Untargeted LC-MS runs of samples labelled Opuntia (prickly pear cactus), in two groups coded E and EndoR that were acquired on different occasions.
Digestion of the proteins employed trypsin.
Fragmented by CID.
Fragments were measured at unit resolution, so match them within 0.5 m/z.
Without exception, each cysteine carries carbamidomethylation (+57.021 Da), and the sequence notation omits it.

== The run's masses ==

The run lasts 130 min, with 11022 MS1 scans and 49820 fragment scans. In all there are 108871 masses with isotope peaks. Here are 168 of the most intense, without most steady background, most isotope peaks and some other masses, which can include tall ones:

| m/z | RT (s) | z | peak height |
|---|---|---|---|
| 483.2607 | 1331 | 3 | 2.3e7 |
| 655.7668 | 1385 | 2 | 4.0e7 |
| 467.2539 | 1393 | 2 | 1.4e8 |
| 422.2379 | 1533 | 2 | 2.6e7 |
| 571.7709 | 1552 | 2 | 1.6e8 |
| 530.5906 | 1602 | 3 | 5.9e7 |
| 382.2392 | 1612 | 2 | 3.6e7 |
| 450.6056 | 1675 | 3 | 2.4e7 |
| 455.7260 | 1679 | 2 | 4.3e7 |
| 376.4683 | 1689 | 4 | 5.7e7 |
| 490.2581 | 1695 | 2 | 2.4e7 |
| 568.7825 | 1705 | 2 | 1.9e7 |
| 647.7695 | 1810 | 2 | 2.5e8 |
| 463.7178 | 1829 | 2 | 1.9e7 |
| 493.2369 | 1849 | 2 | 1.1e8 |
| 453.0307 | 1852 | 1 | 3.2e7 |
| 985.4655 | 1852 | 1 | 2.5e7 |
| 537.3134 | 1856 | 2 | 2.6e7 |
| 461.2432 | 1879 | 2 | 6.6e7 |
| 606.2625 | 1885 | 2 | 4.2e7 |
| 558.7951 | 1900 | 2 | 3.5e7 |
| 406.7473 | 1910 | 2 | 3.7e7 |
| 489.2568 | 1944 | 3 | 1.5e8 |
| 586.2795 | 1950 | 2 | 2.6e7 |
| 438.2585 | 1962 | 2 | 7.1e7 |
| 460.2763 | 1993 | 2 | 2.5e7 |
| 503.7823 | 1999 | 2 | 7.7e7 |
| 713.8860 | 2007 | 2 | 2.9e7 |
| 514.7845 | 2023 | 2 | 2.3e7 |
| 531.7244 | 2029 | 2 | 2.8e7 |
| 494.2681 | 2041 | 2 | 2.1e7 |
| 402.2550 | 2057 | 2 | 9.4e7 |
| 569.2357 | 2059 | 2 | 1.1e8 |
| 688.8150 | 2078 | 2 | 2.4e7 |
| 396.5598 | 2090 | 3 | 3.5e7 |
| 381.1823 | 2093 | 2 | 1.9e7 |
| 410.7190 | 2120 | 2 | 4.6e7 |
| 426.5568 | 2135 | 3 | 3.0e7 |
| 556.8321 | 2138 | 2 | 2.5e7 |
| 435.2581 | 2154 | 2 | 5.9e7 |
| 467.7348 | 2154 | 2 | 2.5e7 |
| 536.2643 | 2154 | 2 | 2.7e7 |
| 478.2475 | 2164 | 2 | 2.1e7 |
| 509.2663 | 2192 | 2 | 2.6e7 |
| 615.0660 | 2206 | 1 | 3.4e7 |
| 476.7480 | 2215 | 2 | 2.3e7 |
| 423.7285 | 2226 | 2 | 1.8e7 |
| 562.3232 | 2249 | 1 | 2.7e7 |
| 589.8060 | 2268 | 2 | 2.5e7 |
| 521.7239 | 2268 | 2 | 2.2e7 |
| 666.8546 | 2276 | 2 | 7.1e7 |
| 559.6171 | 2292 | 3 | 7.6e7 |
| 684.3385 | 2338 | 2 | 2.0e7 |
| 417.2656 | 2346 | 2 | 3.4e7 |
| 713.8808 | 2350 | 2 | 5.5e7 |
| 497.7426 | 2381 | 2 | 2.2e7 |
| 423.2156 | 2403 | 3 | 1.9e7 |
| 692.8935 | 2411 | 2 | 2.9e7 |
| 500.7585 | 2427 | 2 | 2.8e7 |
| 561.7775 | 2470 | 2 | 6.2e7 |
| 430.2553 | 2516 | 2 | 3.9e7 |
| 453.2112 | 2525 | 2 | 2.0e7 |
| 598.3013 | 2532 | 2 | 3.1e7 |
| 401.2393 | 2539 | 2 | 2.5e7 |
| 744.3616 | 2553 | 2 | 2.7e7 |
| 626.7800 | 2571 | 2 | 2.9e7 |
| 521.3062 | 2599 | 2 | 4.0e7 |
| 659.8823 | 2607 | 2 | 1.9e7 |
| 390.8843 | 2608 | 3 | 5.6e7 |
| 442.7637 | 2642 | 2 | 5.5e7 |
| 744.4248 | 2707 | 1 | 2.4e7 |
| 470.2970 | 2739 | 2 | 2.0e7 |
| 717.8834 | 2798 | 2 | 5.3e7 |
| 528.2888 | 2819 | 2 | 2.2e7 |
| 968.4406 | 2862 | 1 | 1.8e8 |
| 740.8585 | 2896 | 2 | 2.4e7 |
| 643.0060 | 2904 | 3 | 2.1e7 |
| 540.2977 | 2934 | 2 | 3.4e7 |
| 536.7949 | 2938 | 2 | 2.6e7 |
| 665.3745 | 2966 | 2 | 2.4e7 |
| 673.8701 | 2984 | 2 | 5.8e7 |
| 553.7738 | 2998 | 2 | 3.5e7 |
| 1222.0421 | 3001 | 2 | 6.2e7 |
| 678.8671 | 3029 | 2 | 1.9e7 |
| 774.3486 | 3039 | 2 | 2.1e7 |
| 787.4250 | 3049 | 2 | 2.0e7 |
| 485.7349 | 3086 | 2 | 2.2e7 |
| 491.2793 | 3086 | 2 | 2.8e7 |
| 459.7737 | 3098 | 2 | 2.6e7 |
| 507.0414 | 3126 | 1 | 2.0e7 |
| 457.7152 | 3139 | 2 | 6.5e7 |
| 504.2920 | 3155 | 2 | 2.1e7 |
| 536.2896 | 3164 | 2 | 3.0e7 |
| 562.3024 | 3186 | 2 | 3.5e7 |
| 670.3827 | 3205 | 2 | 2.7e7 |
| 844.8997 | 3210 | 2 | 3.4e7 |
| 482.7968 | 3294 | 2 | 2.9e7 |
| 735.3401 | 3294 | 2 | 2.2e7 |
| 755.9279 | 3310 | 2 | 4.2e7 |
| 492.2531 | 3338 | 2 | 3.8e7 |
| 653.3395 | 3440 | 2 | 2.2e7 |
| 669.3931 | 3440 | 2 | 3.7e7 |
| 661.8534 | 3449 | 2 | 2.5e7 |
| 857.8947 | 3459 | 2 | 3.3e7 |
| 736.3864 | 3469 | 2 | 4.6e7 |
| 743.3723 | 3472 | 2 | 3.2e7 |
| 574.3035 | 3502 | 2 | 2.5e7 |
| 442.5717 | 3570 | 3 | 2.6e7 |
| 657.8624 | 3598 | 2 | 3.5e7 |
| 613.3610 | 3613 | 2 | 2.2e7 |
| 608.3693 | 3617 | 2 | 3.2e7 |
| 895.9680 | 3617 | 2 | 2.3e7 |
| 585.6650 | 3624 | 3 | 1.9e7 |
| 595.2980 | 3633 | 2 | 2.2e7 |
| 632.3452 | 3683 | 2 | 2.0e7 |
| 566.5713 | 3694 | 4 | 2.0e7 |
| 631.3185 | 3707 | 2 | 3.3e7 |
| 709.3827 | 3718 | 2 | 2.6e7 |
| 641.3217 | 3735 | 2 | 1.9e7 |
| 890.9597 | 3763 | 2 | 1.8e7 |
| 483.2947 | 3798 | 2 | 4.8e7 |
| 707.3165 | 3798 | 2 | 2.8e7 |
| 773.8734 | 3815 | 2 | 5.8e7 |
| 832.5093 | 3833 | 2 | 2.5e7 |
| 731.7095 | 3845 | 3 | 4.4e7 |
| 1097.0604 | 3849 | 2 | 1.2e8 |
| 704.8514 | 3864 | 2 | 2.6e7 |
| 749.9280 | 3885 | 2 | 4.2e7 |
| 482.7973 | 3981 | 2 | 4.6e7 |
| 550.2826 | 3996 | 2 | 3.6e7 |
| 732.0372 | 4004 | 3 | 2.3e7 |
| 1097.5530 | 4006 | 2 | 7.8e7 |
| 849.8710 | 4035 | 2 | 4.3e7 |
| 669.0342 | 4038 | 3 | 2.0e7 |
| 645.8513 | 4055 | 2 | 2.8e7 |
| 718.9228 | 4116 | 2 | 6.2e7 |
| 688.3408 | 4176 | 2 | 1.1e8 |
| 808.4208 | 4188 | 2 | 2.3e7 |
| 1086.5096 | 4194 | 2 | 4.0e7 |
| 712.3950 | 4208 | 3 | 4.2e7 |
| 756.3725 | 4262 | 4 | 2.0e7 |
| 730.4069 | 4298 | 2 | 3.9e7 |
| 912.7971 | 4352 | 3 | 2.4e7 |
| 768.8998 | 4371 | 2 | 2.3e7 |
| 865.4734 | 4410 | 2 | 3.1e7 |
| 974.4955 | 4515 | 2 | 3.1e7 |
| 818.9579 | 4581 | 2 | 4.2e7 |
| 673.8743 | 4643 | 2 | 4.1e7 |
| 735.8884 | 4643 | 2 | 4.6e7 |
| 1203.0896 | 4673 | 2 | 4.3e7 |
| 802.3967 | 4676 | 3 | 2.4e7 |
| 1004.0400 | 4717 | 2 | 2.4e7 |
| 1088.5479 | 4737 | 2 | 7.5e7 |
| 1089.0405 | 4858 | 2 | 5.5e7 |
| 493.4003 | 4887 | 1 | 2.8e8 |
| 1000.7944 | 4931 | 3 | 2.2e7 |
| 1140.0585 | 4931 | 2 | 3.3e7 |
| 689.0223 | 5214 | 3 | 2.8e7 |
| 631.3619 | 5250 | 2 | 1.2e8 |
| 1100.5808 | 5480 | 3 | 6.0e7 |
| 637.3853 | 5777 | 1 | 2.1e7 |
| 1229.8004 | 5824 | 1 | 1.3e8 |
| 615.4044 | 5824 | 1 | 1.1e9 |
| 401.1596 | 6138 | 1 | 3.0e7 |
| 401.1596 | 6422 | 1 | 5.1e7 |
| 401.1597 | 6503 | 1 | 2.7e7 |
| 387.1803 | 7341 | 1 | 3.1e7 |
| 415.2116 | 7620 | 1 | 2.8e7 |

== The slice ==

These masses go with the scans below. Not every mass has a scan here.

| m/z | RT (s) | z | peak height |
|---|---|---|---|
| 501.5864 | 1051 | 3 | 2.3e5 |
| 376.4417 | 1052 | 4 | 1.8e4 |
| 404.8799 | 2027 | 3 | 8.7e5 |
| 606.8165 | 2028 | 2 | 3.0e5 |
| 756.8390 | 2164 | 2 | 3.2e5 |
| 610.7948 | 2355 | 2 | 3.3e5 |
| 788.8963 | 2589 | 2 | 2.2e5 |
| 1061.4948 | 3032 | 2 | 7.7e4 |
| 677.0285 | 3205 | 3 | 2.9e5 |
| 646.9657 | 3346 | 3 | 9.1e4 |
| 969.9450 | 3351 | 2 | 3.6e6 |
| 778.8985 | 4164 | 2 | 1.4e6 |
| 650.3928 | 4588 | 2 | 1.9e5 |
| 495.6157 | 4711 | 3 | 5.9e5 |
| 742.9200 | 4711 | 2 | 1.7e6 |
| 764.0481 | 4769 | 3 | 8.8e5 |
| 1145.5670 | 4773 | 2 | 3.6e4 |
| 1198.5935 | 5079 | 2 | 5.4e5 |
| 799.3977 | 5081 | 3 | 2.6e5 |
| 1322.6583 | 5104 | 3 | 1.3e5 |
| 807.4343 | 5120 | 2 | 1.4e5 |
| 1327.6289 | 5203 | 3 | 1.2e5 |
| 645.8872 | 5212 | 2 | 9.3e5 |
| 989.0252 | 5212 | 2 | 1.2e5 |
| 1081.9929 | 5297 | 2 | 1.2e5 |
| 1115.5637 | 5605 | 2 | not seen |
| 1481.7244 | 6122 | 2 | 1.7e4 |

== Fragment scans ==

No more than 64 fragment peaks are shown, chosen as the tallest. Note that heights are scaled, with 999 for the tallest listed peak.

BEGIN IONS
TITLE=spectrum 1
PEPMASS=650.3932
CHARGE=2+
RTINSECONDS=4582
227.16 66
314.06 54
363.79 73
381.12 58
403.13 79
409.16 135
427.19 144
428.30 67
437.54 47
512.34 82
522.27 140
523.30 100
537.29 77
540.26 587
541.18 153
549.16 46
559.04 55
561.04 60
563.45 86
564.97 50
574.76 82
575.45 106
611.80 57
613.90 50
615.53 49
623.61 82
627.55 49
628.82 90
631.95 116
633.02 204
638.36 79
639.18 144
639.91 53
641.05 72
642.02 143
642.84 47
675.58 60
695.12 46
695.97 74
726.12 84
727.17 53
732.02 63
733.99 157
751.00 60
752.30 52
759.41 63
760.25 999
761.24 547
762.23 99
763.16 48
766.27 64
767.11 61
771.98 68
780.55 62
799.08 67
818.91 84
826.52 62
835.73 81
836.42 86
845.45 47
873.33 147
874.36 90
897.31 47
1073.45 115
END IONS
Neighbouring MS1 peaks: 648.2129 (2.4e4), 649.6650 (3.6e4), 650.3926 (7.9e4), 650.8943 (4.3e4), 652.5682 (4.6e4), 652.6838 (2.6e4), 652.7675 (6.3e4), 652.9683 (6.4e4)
Best candidate: ILSLLPFINNR
Confidence: 70%
Fragment matches:
  227.16 b2
  314.06 b3
  403.13 y3
  409.16 b4-H2O
  427.19 b4
  522.27 b5-H2O
  537.29 y9 2+
  540.26 b5
  541.18 b5 13C
  760.25 y6
  761.24 y6 13C
  766.27 b7-H2O
  873.33 y7
  874.36 y7 13C
  897.31 b8
  1073.45 y9

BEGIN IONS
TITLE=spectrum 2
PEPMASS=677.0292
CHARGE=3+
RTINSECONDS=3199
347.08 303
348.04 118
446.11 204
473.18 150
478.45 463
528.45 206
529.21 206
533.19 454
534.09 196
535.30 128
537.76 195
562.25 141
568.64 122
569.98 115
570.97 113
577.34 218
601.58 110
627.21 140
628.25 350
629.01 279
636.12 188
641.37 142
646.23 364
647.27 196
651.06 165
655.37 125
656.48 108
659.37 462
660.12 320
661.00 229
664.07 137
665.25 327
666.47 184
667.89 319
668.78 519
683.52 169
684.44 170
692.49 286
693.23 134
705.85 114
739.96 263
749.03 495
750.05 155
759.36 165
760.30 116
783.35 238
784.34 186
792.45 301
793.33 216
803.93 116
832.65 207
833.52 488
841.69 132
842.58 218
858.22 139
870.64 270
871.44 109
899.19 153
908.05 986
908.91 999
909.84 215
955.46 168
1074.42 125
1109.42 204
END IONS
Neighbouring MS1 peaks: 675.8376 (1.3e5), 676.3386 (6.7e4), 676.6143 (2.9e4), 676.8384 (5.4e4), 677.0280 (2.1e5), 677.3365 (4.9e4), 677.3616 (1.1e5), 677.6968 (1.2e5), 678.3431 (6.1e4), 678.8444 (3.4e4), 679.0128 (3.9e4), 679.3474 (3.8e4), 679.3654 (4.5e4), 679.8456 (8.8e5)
Best candidate: TITGFQTHSTPVLLSVGDR
Confidence: 99%
Fragment matches:
  347.08 y3
  446.11 y4
  478.45 y9 2+
  533.19 y5
  534.09 y5 13C
  537.76 b10 2+
  636.12 b12 2+
  646.23 y6
  647.27 y6 13C
  692.49 b13 2+
  749.03 b14 2+
  759.36 y7
  792.45 b15 2+
  870.64 b17 2+
  908.05 y17 2+
  955.46 y9
  1074.42 b10

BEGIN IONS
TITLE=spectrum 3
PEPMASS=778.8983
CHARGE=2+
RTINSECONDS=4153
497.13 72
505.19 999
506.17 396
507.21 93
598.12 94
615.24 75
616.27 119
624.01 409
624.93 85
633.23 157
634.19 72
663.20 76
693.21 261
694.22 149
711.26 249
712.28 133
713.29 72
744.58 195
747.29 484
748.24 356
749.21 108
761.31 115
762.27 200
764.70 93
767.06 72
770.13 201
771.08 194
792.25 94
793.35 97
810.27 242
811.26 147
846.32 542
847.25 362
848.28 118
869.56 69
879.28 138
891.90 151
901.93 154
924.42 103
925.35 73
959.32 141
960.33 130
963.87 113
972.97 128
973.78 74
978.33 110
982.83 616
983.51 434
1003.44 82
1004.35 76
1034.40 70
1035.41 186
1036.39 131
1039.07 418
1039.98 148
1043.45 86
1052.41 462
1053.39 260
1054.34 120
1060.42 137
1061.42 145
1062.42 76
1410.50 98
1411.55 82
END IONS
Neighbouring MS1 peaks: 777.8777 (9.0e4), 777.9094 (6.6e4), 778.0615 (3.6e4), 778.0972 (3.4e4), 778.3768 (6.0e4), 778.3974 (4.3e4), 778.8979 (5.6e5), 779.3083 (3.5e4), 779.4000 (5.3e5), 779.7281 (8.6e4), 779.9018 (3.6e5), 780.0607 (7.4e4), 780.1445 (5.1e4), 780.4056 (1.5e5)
Best candidate: YFWTLVNQPNFK
Confidence: 65%
Competing matches: YFWTIVNQPNFK, 35%
The I/L forms fit the peaks equally well.
Fragment matches, taking the likeliest candidate:
  497.13 b3
  505.19 y4
  506.17 y4 13C
  598.12 b4
  615.24 y5-H2O
  624.01 y10 2+
  633.23 y5
  634.19 y5 13C
  693.21 b5-H2O
  694.22 b5-H2O 13C
  711.26 b5
  712.28 b5 13C
  747.29 y6
  792.25 b6-H2O
  810.27 b6
  811.26 b6 13C
  846.32 y7
  847.25 y7 13C
  924.42 b7
  925.35 b7 13C
  959.32 y8
  1034.40 b8-H2O
  1035.41 b8-NH3
  1036.39 b8-NH3 13C
  1043.45 y9-NH3
  1052.41 b8
  1053.39 b8 13C
  1060.42 y9
  1410.50 b11
  1411.55 b11 13C

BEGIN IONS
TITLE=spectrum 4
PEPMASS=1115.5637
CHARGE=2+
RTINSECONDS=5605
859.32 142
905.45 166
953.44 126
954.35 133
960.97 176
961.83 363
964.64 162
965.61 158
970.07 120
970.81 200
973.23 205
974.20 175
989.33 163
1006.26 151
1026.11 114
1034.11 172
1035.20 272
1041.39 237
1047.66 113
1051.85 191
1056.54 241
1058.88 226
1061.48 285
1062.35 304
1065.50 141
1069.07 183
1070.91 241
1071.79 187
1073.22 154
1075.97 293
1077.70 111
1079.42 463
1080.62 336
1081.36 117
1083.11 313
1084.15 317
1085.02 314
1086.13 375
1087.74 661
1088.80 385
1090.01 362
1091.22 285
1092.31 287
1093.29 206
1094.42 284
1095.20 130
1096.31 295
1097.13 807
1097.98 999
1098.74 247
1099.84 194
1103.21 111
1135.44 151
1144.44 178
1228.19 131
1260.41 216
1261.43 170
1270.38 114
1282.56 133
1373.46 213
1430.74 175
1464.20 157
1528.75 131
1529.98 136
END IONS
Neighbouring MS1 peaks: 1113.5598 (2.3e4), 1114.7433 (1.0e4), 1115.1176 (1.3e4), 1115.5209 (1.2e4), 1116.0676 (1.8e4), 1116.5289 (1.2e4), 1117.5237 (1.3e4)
Best candidate: no peptide assigned

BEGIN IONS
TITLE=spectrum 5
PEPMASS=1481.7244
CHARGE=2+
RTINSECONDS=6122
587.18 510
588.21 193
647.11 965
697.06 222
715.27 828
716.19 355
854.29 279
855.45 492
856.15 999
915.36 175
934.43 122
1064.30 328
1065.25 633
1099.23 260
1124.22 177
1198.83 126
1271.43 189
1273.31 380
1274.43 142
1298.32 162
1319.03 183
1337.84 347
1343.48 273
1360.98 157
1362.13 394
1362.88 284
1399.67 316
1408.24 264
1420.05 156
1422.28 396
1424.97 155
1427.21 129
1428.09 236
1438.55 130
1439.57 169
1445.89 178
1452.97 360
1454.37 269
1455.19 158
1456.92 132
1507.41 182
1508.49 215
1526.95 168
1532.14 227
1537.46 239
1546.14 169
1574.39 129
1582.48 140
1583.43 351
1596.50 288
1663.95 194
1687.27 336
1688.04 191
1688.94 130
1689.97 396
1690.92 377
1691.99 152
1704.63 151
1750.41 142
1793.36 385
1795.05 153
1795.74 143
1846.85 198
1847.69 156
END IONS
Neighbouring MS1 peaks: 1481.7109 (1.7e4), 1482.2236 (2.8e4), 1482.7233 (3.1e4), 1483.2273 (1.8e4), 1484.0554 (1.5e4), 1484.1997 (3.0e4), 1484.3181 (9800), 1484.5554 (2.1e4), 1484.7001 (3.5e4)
Best candidate: no reliable match

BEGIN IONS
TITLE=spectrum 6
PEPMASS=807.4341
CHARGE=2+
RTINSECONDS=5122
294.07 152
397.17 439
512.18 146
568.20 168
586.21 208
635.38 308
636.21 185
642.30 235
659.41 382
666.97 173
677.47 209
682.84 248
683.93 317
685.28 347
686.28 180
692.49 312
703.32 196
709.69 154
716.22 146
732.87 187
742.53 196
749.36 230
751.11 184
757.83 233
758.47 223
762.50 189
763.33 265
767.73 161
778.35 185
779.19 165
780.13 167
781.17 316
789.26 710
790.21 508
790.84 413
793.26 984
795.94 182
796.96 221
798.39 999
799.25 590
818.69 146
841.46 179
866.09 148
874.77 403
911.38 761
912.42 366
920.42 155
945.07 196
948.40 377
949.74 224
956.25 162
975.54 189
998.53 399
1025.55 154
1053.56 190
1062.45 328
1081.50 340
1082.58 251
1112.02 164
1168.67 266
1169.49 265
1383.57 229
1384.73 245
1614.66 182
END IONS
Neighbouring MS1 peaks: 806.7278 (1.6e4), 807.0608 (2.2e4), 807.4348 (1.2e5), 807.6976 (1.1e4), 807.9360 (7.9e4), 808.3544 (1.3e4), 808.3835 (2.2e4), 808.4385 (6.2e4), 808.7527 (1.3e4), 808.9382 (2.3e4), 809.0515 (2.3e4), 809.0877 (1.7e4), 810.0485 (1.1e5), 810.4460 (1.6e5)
Best candidate: VMGGTSGIIYDILFK
Confidence: 99%
Fragment matches:
  294.07 y2
  635.38 y5
  685.28 b8-H2O
  686.28 b8-H2O 13C
  692.49 y13 2+
  703.32 b8
  757.83 y14 2+
  911.38 y7
  912.42 y7 13C
  1081.50 y9
  1082.58 y9 13C
  1168.67 y10
  1383.57 y13
  1384.73 y13 13C

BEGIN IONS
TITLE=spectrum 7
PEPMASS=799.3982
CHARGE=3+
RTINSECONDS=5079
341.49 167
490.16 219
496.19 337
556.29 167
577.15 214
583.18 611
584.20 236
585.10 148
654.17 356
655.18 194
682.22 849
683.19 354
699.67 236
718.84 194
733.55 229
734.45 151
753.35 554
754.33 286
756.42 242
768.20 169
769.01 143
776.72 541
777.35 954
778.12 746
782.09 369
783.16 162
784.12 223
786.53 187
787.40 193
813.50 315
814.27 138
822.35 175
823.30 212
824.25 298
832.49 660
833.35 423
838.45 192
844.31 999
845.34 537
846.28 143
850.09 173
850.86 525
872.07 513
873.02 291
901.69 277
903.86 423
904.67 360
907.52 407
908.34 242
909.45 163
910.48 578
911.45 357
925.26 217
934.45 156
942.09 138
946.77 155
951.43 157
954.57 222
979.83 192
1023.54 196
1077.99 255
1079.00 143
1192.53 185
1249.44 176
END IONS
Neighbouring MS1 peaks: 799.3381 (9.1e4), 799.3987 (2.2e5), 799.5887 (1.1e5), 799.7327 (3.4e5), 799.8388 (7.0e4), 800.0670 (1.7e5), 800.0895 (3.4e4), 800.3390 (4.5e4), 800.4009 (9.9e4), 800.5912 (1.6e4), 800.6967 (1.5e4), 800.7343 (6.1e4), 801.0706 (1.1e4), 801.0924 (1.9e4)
Best candidate: GVADFSPAVSPSGIWTAVASYGEK
Confidence: 90%
Fragment matches:
  490.16 b5
  496.19 y4
  556.29 y10 2+
  577.15 b6
  583.18 y5
  584.20 y5 13C
  654.17 y6
  655.18 y6 13C
  733.55 y14 2+
  753.35 y7
  754.33 y7 13C
  777.35 y15 2+
  813.50 b17-H2O 2+
  822.35 b17 2+
  824.25 y8
  844.31 b9
  845.34 b9 13C
  872.07 b18 2+
  907.52 b19 2+
  910.48 y18 2+
  925.26 y9
  942.09 b20-H2O 2+
  951.43 b20 2+
  1023.54 b21-H2O 2+

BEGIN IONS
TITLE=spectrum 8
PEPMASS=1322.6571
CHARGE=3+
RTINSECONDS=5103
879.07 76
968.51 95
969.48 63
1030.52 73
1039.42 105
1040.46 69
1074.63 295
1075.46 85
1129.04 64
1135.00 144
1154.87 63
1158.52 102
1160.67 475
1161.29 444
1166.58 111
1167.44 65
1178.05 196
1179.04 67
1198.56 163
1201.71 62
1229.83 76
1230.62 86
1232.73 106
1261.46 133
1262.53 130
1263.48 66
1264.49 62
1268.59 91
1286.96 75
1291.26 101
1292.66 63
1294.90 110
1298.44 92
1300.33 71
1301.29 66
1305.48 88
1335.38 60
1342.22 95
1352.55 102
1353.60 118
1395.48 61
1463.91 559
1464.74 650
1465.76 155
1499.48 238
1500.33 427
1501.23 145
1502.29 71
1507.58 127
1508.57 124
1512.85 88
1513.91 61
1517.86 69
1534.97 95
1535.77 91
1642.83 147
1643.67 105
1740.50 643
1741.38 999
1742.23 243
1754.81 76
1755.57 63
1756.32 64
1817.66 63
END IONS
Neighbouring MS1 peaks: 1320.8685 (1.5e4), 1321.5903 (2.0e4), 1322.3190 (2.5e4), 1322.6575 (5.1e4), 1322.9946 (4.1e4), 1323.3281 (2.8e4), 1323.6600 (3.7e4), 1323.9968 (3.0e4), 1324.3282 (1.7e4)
Best candidate: GSEVIPVSQAAPFFANSDPDMPAAAVSAAQVHDWLLQK selected as M+1
Confidence: 45%
Competing matches: GSEVIPVSQAAPFFAN(+0.98)SDPDMPAAAVSAAQVHDWLLQK, 10%
Either deamidation, or the instrument picked a heavier isotope.
Fragment matches, taking the likeliest candidate:
  968.51 b10
  969.48 b10 13C
  1039.42 b11
  1040.46 b11 13C
  1074.63 y20 2+
  1160.67 y33 3+
  1166.58 y9
  1167.44 y9 13C
  1198.56 y34 3+
  1232.73 y23 2+
  1268.59 y24 2+ or y36-H2O 3+
  1463.91 y27 2+
  1499.48 y28 2+
  1534.97 y29 2+
  1740.50 y33 2+

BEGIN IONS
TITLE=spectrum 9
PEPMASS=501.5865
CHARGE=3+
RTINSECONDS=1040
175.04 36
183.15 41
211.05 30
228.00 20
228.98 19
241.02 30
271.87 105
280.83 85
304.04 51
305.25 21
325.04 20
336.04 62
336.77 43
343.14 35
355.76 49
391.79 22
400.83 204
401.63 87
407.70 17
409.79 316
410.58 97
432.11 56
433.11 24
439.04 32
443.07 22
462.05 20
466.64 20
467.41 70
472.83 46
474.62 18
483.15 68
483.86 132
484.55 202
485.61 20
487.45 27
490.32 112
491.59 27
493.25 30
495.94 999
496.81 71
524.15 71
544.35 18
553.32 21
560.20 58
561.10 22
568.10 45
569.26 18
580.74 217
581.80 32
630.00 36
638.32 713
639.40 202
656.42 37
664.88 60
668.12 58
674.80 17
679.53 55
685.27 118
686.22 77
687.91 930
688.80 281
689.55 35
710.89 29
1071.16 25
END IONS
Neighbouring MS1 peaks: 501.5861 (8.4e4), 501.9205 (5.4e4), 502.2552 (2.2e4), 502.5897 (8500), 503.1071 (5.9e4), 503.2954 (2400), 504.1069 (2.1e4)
Best candidate: KVDINDEEQKER
Confidence: 99%
Fragment matches:
  175.04 y1
  280.83 y4 2+
  304.04 y2
  400.83 b10 3+ or y6-H2O 2+
  409.79 y6 2+
  432.11 y3
  467.41 y7 2+
  495.94 prec-H2O 3+
  524.15 y8 2+
  553.32 b5-NH3
  560.20 y4
  561.10 y4 13C
  580.74 y9 2+
  638.32 y10 2+
  664.88 b11 2+
  685.27 b6
  687.91 y11 2+
  689.55 y5

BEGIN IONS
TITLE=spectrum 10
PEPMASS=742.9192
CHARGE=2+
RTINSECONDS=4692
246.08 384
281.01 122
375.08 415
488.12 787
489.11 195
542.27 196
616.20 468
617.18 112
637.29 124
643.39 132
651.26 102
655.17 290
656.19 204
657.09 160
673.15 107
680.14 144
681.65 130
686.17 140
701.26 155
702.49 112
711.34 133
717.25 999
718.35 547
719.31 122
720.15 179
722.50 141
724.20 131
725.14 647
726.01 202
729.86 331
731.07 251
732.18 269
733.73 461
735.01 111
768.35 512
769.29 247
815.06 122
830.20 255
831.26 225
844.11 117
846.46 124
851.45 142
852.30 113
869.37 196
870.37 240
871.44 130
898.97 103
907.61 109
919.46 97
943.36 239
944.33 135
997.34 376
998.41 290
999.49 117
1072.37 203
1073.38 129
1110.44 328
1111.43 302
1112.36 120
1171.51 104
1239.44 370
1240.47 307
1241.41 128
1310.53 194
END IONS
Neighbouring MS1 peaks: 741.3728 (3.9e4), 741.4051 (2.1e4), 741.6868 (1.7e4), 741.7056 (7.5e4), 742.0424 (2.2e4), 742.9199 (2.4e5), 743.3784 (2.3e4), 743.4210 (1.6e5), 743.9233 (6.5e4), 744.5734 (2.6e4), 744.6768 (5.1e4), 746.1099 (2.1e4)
Best candidate: AEIVELITQLEAR
Confidence: 99%
Fragment matches:
  246.08 y2
  375.08 y3
  488.12 y4
  489.11 y4 13C
  542.27 b5
  616.20 y5
  617.18 y5 13C
  637.29 b6-H2O
  655.17 b6
  717.25 y6
  718.35 y6 13C
  733.73 prec-H2O 2+
  768.35 b7
  769.29 b7 13C
  830.20 y7
  869.37 b8
  943.36 y8
  944.33 y8 13C
  997.34 b9
  998.41 b9 13C
  1072.37 y9
  1073.38 y9 13C
  1110.44 b10
  1171.51 y10
  1239.44 b11
  1240.47 b11 13C
  1310.53 b12

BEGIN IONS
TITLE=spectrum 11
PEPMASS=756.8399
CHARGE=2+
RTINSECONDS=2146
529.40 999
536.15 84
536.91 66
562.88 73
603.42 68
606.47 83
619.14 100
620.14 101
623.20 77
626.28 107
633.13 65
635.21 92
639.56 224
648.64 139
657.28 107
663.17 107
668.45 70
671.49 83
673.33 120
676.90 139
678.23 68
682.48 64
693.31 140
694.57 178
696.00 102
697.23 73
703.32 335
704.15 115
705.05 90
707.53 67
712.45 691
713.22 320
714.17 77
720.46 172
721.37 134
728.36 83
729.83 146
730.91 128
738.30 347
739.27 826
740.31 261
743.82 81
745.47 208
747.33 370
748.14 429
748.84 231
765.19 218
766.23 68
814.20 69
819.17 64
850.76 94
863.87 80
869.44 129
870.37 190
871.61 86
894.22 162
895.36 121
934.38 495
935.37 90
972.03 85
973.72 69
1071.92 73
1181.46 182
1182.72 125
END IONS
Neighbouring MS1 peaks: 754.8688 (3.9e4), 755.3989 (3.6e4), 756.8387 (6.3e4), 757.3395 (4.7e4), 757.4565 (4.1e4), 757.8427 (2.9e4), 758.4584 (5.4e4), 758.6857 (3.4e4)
Best candidate: WGHLEAAETDANQA
Confidence: 99%
Fragment matches:
  619.14 y6
  623.20 b5
  635.21 y12 2+
  712.45 b13 2+
  748.14 y7
  765.19 b7
  766.23 b7 13C
  819.17 y8
  894.22 b8
  1181.46 b11

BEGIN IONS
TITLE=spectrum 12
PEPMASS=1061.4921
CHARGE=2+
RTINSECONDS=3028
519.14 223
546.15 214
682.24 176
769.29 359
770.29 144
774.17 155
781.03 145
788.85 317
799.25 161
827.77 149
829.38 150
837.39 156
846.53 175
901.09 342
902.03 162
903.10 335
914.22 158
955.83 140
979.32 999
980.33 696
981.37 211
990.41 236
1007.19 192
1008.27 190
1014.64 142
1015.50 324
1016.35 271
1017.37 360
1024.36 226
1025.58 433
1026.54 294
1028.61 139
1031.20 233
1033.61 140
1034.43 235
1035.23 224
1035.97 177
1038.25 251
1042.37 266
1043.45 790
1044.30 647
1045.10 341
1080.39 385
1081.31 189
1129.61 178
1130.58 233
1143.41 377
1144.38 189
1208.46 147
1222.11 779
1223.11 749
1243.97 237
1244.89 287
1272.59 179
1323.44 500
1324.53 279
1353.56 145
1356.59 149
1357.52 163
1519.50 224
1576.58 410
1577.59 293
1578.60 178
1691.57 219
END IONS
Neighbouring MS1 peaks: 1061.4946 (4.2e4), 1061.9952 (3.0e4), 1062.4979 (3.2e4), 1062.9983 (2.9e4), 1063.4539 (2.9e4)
Best candidate: STEIDGPVDQTPLSYDAEGK
Confidence: 99%
Fragment matches:
  519.14 y5
  546.15 b5
  682.24 y6 or b7-H2O
  769.29 y7
  770.29 y7 13C
  788.85 y15 2+
  799.25 b8
  846.53 y16 2+
  903.10 y17 2+
  914.22 b9
  979.32 y9
  980.33 y9 13C
  1024.36 b10-H2O
  1042.37 b10
  1080.39 y10
  1081.31 y10 13C
  1143.41 b11
  1144.38 b11 13C
  1208.46 y11
  1323.44 y12
  1324.53 y12 13C
  1353.56 b13
  1519.50 y14
  1576.58 y15
  1577.59 y15 13C
  1691.57 y16

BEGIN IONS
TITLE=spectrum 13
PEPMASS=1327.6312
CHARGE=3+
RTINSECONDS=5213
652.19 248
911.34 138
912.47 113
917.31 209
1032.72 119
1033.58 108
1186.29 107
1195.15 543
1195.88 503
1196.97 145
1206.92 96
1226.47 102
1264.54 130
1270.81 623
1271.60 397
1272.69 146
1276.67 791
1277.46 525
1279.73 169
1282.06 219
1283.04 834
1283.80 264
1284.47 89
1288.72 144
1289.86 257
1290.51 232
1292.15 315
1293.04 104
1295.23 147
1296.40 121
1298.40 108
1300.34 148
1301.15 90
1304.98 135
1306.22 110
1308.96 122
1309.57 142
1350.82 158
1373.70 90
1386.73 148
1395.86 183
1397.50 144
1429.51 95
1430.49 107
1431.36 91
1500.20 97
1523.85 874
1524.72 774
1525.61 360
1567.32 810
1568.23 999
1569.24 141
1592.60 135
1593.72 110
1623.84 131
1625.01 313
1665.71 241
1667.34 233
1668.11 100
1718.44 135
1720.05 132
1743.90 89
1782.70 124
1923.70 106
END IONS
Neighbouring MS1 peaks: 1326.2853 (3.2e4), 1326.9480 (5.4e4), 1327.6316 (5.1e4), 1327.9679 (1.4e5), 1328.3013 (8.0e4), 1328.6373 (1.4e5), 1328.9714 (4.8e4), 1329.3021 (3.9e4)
Best candidate: AAFQETSLSPANLVYPLFIHEGEEDTPIGAMPGCYR
Confidence: 90%
Fragment matches:
  652.19 y5
  911.34 y8
  1195.15 y21 2+
  1276.67 y22 2+
  1523.85 y27 2+
  1567.32 y28 2+
  1592.60 b15
  1593.72 b15 13C
  1623.84 y29 2+
  1665.71 b31 2+
  1667.34 y30 2+
  1782.70 y32 2+

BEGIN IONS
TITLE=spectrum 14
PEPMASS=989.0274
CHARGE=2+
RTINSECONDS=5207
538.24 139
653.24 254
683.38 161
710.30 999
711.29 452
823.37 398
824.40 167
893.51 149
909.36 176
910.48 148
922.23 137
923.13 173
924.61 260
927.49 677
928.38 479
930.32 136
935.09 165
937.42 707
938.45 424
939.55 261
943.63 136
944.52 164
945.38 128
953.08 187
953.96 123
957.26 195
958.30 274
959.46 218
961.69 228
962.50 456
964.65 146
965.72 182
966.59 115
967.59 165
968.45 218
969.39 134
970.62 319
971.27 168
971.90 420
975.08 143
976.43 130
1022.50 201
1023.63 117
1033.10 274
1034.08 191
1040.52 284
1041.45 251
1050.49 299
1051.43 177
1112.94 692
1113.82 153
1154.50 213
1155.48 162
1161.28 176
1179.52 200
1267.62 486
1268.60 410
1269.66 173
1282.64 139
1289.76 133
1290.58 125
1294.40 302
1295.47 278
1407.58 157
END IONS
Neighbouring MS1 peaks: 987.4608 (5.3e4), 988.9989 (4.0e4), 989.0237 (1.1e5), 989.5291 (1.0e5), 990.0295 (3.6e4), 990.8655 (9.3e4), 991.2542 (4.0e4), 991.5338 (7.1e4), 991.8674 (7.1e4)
Best candidate: ILTELLDELNIGDYEVK
Confidence: 99%
Fragment matches:
  538.24 y4
  653.24 y5
  683.38 b6
  710.30 y6
  711.29 y6 13C
  823.37 y7
  824.40 y7 13C
  909.36 b8-H2O
  927.49 b8
  928.38 b8 13C
  937.42 y8
  938.45 y8 13C
  1022.50 b9-H2O
  1023.63 b9-H2O 13C
  1040.52 b9
  1050.49 y9
  1051.43 y9 13C
  1154.50 b10
  1155.48 b10 13C
  1179.52 y10
  1267.62 b11
  1268.60 b11 13C
  1294.40 y11
  1295.47 y11 13C
  1407.58 y12

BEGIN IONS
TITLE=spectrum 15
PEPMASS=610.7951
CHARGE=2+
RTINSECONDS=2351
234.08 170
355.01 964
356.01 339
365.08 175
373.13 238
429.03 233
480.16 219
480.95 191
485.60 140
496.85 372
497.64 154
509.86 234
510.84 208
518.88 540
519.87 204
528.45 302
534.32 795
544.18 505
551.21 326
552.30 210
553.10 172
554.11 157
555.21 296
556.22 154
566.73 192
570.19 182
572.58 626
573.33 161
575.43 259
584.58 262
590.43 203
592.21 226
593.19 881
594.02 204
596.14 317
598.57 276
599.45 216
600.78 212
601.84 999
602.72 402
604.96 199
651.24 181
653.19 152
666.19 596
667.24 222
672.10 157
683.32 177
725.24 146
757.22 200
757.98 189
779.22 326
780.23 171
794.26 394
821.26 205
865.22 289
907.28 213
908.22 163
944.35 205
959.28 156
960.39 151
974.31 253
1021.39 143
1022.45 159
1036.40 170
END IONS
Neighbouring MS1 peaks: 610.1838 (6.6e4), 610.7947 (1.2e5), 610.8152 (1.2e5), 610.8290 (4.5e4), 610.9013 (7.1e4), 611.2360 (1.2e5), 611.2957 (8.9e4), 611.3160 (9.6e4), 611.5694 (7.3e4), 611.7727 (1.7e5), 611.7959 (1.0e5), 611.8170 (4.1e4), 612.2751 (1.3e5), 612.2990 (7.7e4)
Best candidate: ALEQLDDAMSK
Confidence: 98%
Fragment matches:
  234.08 y2
  365.08 y3
  518.88 y9 2+
  551.21 y5
  555.21 b5
  575.43 y10 2+
  601.84 prec-H2O 2+
  653.19 b6-NH3
  666.19 y6
  667.24 y6 13C
  779.22 y7
  780.23 y7 13C
  907.28 y8
  1036.40 y9

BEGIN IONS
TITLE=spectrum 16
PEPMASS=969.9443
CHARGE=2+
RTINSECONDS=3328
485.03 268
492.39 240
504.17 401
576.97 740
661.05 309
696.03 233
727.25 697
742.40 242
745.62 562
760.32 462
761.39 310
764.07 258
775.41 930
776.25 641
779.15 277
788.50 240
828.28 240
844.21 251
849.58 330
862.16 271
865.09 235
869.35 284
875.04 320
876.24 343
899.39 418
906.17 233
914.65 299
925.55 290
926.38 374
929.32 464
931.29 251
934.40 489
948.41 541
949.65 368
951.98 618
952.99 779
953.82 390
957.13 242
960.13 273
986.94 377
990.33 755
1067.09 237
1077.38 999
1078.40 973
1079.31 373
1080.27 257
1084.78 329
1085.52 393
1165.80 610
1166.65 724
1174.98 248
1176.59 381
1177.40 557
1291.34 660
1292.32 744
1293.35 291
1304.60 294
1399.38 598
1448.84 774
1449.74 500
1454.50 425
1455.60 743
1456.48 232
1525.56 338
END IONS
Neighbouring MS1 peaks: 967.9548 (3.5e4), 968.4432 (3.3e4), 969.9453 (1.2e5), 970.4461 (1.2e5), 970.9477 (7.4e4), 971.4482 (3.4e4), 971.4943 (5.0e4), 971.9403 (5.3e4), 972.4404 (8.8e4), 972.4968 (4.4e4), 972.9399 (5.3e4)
Best candidate: WGGLAYDVSDDQQDITR
Confidence: 99%
Fragment matches:
  485.03 b5
  504.17 y4
  760.32 y6
  844.21 b8-H2O
  862.16 b8
  931.29 b9-H2O
  990.33 y8
  1077.38 y9
  1176.59 y10
  1291.34 y11
  1454.50 y12
  1525.56 y13

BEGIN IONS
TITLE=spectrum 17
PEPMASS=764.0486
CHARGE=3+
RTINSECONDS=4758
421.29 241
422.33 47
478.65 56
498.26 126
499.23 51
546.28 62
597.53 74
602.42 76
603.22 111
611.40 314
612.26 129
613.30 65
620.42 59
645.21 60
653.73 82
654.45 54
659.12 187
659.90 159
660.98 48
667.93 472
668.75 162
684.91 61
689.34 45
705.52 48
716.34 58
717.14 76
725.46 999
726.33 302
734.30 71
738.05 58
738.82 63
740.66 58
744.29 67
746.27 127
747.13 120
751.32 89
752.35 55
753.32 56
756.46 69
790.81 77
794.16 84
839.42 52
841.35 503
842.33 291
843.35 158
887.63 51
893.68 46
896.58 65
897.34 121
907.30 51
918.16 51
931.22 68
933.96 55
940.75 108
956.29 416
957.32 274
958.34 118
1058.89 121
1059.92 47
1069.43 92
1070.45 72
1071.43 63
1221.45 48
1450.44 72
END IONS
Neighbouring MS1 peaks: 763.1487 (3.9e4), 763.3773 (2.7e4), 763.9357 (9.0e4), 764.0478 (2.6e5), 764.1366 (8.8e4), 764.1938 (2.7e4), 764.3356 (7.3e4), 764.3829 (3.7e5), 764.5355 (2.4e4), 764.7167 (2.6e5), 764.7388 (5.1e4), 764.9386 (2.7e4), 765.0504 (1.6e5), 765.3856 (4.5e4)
Best candidate: EIHGENNWAGLLDPMDPLLR
Confidence: 90%
Fragment matches:
  421.29 y7 2+
  478.65 y8 2+
  498.26 y4
  499.23 y4 13C
  611.40 b11 2+
  620.42 y11 2+
  659.12 b12-H2O 2+ or b12-NH3 2+
  667.93 b12 2+
  725.46 b13 2+
  744.29 y6
  794.16 b7
  839.42 b15 2+
  841.35 y7
  842.33 y7 13C
  897.34 b16 2+
  956.29 y8
  957.32 y8 13C
  1058.89 b19 2+
  1069.43 y9
  1070.45 y9 13C
  1221.45 b11

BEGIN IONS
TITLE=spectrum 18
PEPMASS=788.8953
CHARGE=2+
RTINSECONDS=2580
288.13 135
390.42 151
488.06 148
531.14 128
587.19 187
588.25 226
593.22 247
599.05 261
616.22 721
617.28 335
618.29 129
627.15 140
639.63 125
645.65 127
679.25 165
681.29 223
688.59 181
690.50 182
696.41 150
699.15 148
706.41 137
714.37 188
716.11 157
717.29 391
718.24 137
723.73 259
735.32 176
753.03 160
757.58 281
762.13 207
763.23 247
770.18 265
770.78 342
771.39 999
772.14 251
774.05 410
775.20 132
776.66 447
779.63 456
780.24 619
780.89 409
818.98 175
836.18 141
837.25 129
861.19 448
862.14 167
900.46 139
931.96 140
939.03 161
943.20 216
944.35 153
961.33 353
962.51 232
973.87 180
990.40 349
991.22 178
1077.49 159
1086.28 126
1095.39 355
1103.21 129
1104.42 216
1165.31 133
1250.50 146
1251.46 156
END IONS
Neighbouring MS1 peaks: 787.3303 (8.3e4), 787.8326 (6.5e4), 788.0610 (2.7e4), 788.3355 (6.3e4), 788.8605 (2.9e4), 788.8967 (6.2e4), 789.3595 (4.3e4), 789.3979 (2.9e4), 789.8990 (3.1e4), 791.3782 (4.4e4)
Best candidate: VVGAFLESGTPEENK
Confidence: 99%
Fragment matches:
  587.19 b6
  616.22 y5
  617.28 y5 13C
  716.11 b7
  717.29 y6
  718.24 y6 13C
  774.05 y7
  775.20 y7 13C
  779.63 prec-H2O 2+
  861.19 y8
  862.14 y8 13C
  961.33 b10
  962.51 b10 13C
  990.40 y9
  991.22 y9 13C
  1250.50 y11

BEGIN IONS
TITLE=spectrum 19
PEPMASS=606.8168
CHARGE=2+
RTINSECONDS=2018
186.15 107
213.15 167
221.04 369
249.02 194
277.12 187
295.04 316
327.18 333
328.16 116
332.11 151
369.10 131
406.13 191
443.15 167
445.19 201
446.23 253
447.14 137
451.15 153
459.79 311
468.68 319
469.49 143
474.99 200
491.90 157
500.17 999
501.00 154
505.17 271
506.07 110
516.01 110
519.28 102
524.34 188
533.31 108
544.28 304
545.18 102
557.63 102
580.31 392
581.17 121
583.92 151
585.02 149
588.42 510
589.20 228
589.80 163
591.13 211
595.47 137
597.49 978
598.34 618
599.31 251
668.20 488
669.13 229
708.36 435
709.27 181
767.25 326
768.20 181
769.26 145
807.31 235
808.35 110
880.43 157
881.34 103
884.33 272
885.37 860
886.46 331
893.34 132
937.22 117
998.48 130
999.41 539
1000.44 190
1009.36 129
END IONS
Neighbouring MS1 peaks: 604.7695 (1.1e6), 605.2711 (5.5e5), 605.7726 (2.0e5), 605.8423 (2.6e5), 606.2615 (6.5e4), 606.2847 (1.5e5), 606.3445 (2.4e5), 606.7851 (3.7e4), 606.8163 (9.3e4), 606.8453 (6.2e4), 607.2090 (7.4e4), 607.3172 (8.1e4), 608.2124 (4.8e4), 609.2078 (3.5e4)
Best candidate: FEEVKEYIR
Confidence: 99%
Fragment matches:
  249.02 a2
  277.12 b2
  406.13 b3
  451.15 y3
  468.68 y7 2+
  505.17 b4
  506.07 b4 13C
  533.31 y8 2+
  580.31 y4
  581.17 y4 13C
  597.49 prec-H2O 2+
  708.36 y5
  709.27 y5 13C
  807.31 y6
  808.35 y6 13C

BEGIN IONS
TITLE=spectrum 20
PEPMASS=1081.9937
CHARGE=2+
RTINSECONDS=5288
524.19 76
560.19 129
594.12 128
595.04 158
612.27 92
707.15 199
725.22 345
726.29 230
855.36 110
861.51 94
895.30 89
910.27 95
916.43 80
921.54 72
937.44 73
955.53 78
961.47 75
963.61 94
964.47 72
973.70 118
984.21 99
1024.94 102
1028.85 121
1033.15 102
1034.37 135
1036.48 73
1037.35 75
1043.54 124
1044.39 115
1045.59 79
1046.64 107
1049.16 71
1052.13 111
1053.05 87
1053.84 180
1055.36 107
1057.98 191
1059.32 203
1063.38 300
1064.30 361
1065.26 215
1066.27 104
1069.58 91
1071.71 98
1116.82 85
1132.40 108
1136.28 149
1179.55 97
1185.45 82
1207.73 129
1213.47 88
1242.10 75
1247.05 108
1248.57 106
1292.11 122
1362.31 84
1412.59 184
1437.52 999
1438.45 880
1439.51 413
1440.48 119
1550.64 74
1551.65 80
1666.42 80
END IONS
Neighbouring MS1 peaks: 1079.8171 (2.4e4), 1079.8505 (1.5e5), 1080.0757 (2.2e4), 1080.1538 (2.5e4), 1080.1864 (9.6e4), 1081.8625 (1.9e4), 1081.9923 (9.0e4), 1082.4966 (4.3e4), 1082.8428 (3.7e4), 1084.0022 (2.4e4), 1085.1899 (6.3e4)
Best candidate: FSYVDIPEDLQEMAADYR selected as M+1
Confidence: 98%
Fragment matches:
  524.19 y4
  594.12 b5-H2O
  595.04 y5
  612.27 b5
  707.15 b6-H2O
  725.22 b6
  855.36 y7
  955.53 y16-H2O 2+
  1179.55 b10
  1437.52 y12
  1438.45 y12 13C

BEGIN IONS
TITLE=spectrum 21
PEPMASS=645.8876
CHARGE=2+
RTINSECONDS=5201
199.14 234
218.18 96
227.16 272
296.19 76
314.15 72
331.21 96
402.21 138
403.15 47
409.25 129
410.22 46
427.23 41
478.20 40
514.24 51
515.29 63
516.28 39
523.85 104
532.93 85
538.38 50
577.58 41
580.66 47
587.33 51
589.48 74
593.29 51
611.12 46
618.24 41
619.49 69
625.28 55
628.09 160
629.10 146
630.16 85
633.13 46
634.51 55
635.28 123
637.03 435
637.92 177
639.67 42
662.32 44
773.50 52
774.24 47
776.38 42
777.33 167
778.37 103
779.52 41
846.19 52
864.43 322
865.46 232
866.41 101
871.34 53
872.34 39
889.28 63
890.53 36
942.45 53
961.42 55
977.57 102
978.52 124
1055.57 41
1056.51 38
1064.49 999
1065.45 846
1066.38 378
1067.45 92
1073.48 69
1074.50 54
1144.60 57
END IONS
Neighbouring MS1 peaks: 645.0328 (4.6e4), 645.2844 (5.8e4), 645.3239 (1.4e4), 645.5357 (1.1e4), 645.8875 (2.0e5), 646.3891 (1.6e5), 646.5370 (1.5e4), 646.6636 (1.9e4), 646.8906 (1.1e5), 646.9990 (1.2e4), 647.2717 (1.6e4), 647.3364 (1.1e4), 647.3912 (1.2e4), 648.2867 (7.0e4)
Best candidate: IISLSDFLALAK
Confidence: 99%
Fragment matches:
  199.14 a2
  218.18 y2
  227.16 b2
  296.19 b3-H2O
  331.21 y3
  402.21 y4
  403.15 y4 13C
  409.25 b4-H2O
  427.23 b4
  514.24 b5
  515.29 y5
  523.85 y10-H2O 2+
  532.93 y10 2+
  589.48 y11 2+
  637.03 prec-H2O 2+
  662.32 y6
  776.38 b7
  777.33 y7
  778.37 y7 13C
  864.43 y8
  942.45 b9-H2O
  977.57 y9
  1055.57 b10-H2O
  1064.49 y10
  1065.45 y10 13C
  1073.48 b10
  1074.50 b10 13C
  1144.60 b11

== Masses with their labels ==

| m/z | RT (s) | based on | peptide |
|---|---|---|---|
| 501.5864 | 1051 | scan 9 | KVDINDEEQKER |
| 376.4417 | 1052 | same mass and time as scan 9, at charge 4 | KVDINDEEQKER |
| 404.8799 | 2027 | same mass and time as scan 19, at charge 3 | FEEVKEYIR |
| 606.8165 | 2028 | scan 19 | FEEVKEYIR |
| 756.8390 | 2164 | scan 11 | WGHLEAAETDANQA |
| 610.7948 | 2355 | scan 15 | ALEQLDDAMSK |
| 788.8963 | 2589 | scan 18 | VVGAFLESGTPEENK |
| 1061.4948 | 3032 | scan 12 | STEIDGPVDQTPLSYDAEGK |
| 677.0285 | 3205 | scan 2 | TITGFQTHSTPVLLSVGDR |
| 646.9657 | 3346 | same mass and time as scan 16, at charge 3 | WGGLAYDVSDDQQDITR |
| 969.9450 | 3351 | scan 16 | WGGLAYDVSDDQQDITR |
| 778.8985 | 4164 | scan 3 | YFWTLVNQPNFK (I or L uncertain) |
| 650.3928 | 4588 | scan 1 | ILSLLPFINNR (uncertain) |
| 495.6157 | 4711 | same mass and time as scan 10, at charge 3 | AEIVELITQLEAR |
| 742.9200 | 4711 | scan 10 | AEIVELITQLEAR |
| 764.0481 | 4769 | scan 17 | EIHGENNWAGLLDPMDPLLR |
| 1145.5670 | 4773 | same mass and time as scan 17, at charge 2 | EIHGENNWAGLLDPMDPLLR |
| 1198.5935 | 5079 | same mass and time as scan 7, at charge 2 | GVADFSPAVSPSGIWTAVASYGEK |
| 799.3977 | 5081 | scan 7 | GVADFSPAVSPSGIWTAVASYGEK |
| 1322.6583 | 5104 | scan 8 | GSEVIPVSQAAPFFANSDPDMPAAAVSAAQVHDWLLQK selected as M+1 (only a guess) |
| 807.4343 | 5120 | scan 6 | VMGGTSGIIYDILFK |
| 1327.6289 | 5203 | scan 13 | AAFQETSLSPANLVYPLFIHEGEEDTPIGAMPGCYR |
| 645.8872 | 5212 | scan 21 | IISLSDFLALAK |
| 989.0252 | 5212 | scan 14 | ILTELLDELNIGDYEVK |
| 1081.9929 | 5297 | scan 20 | FSYVDIPEDLQEMAADYR selected as M+1 |
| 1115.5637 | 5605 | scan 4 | unlabelled |
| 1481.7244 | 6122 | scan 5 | unlabelled |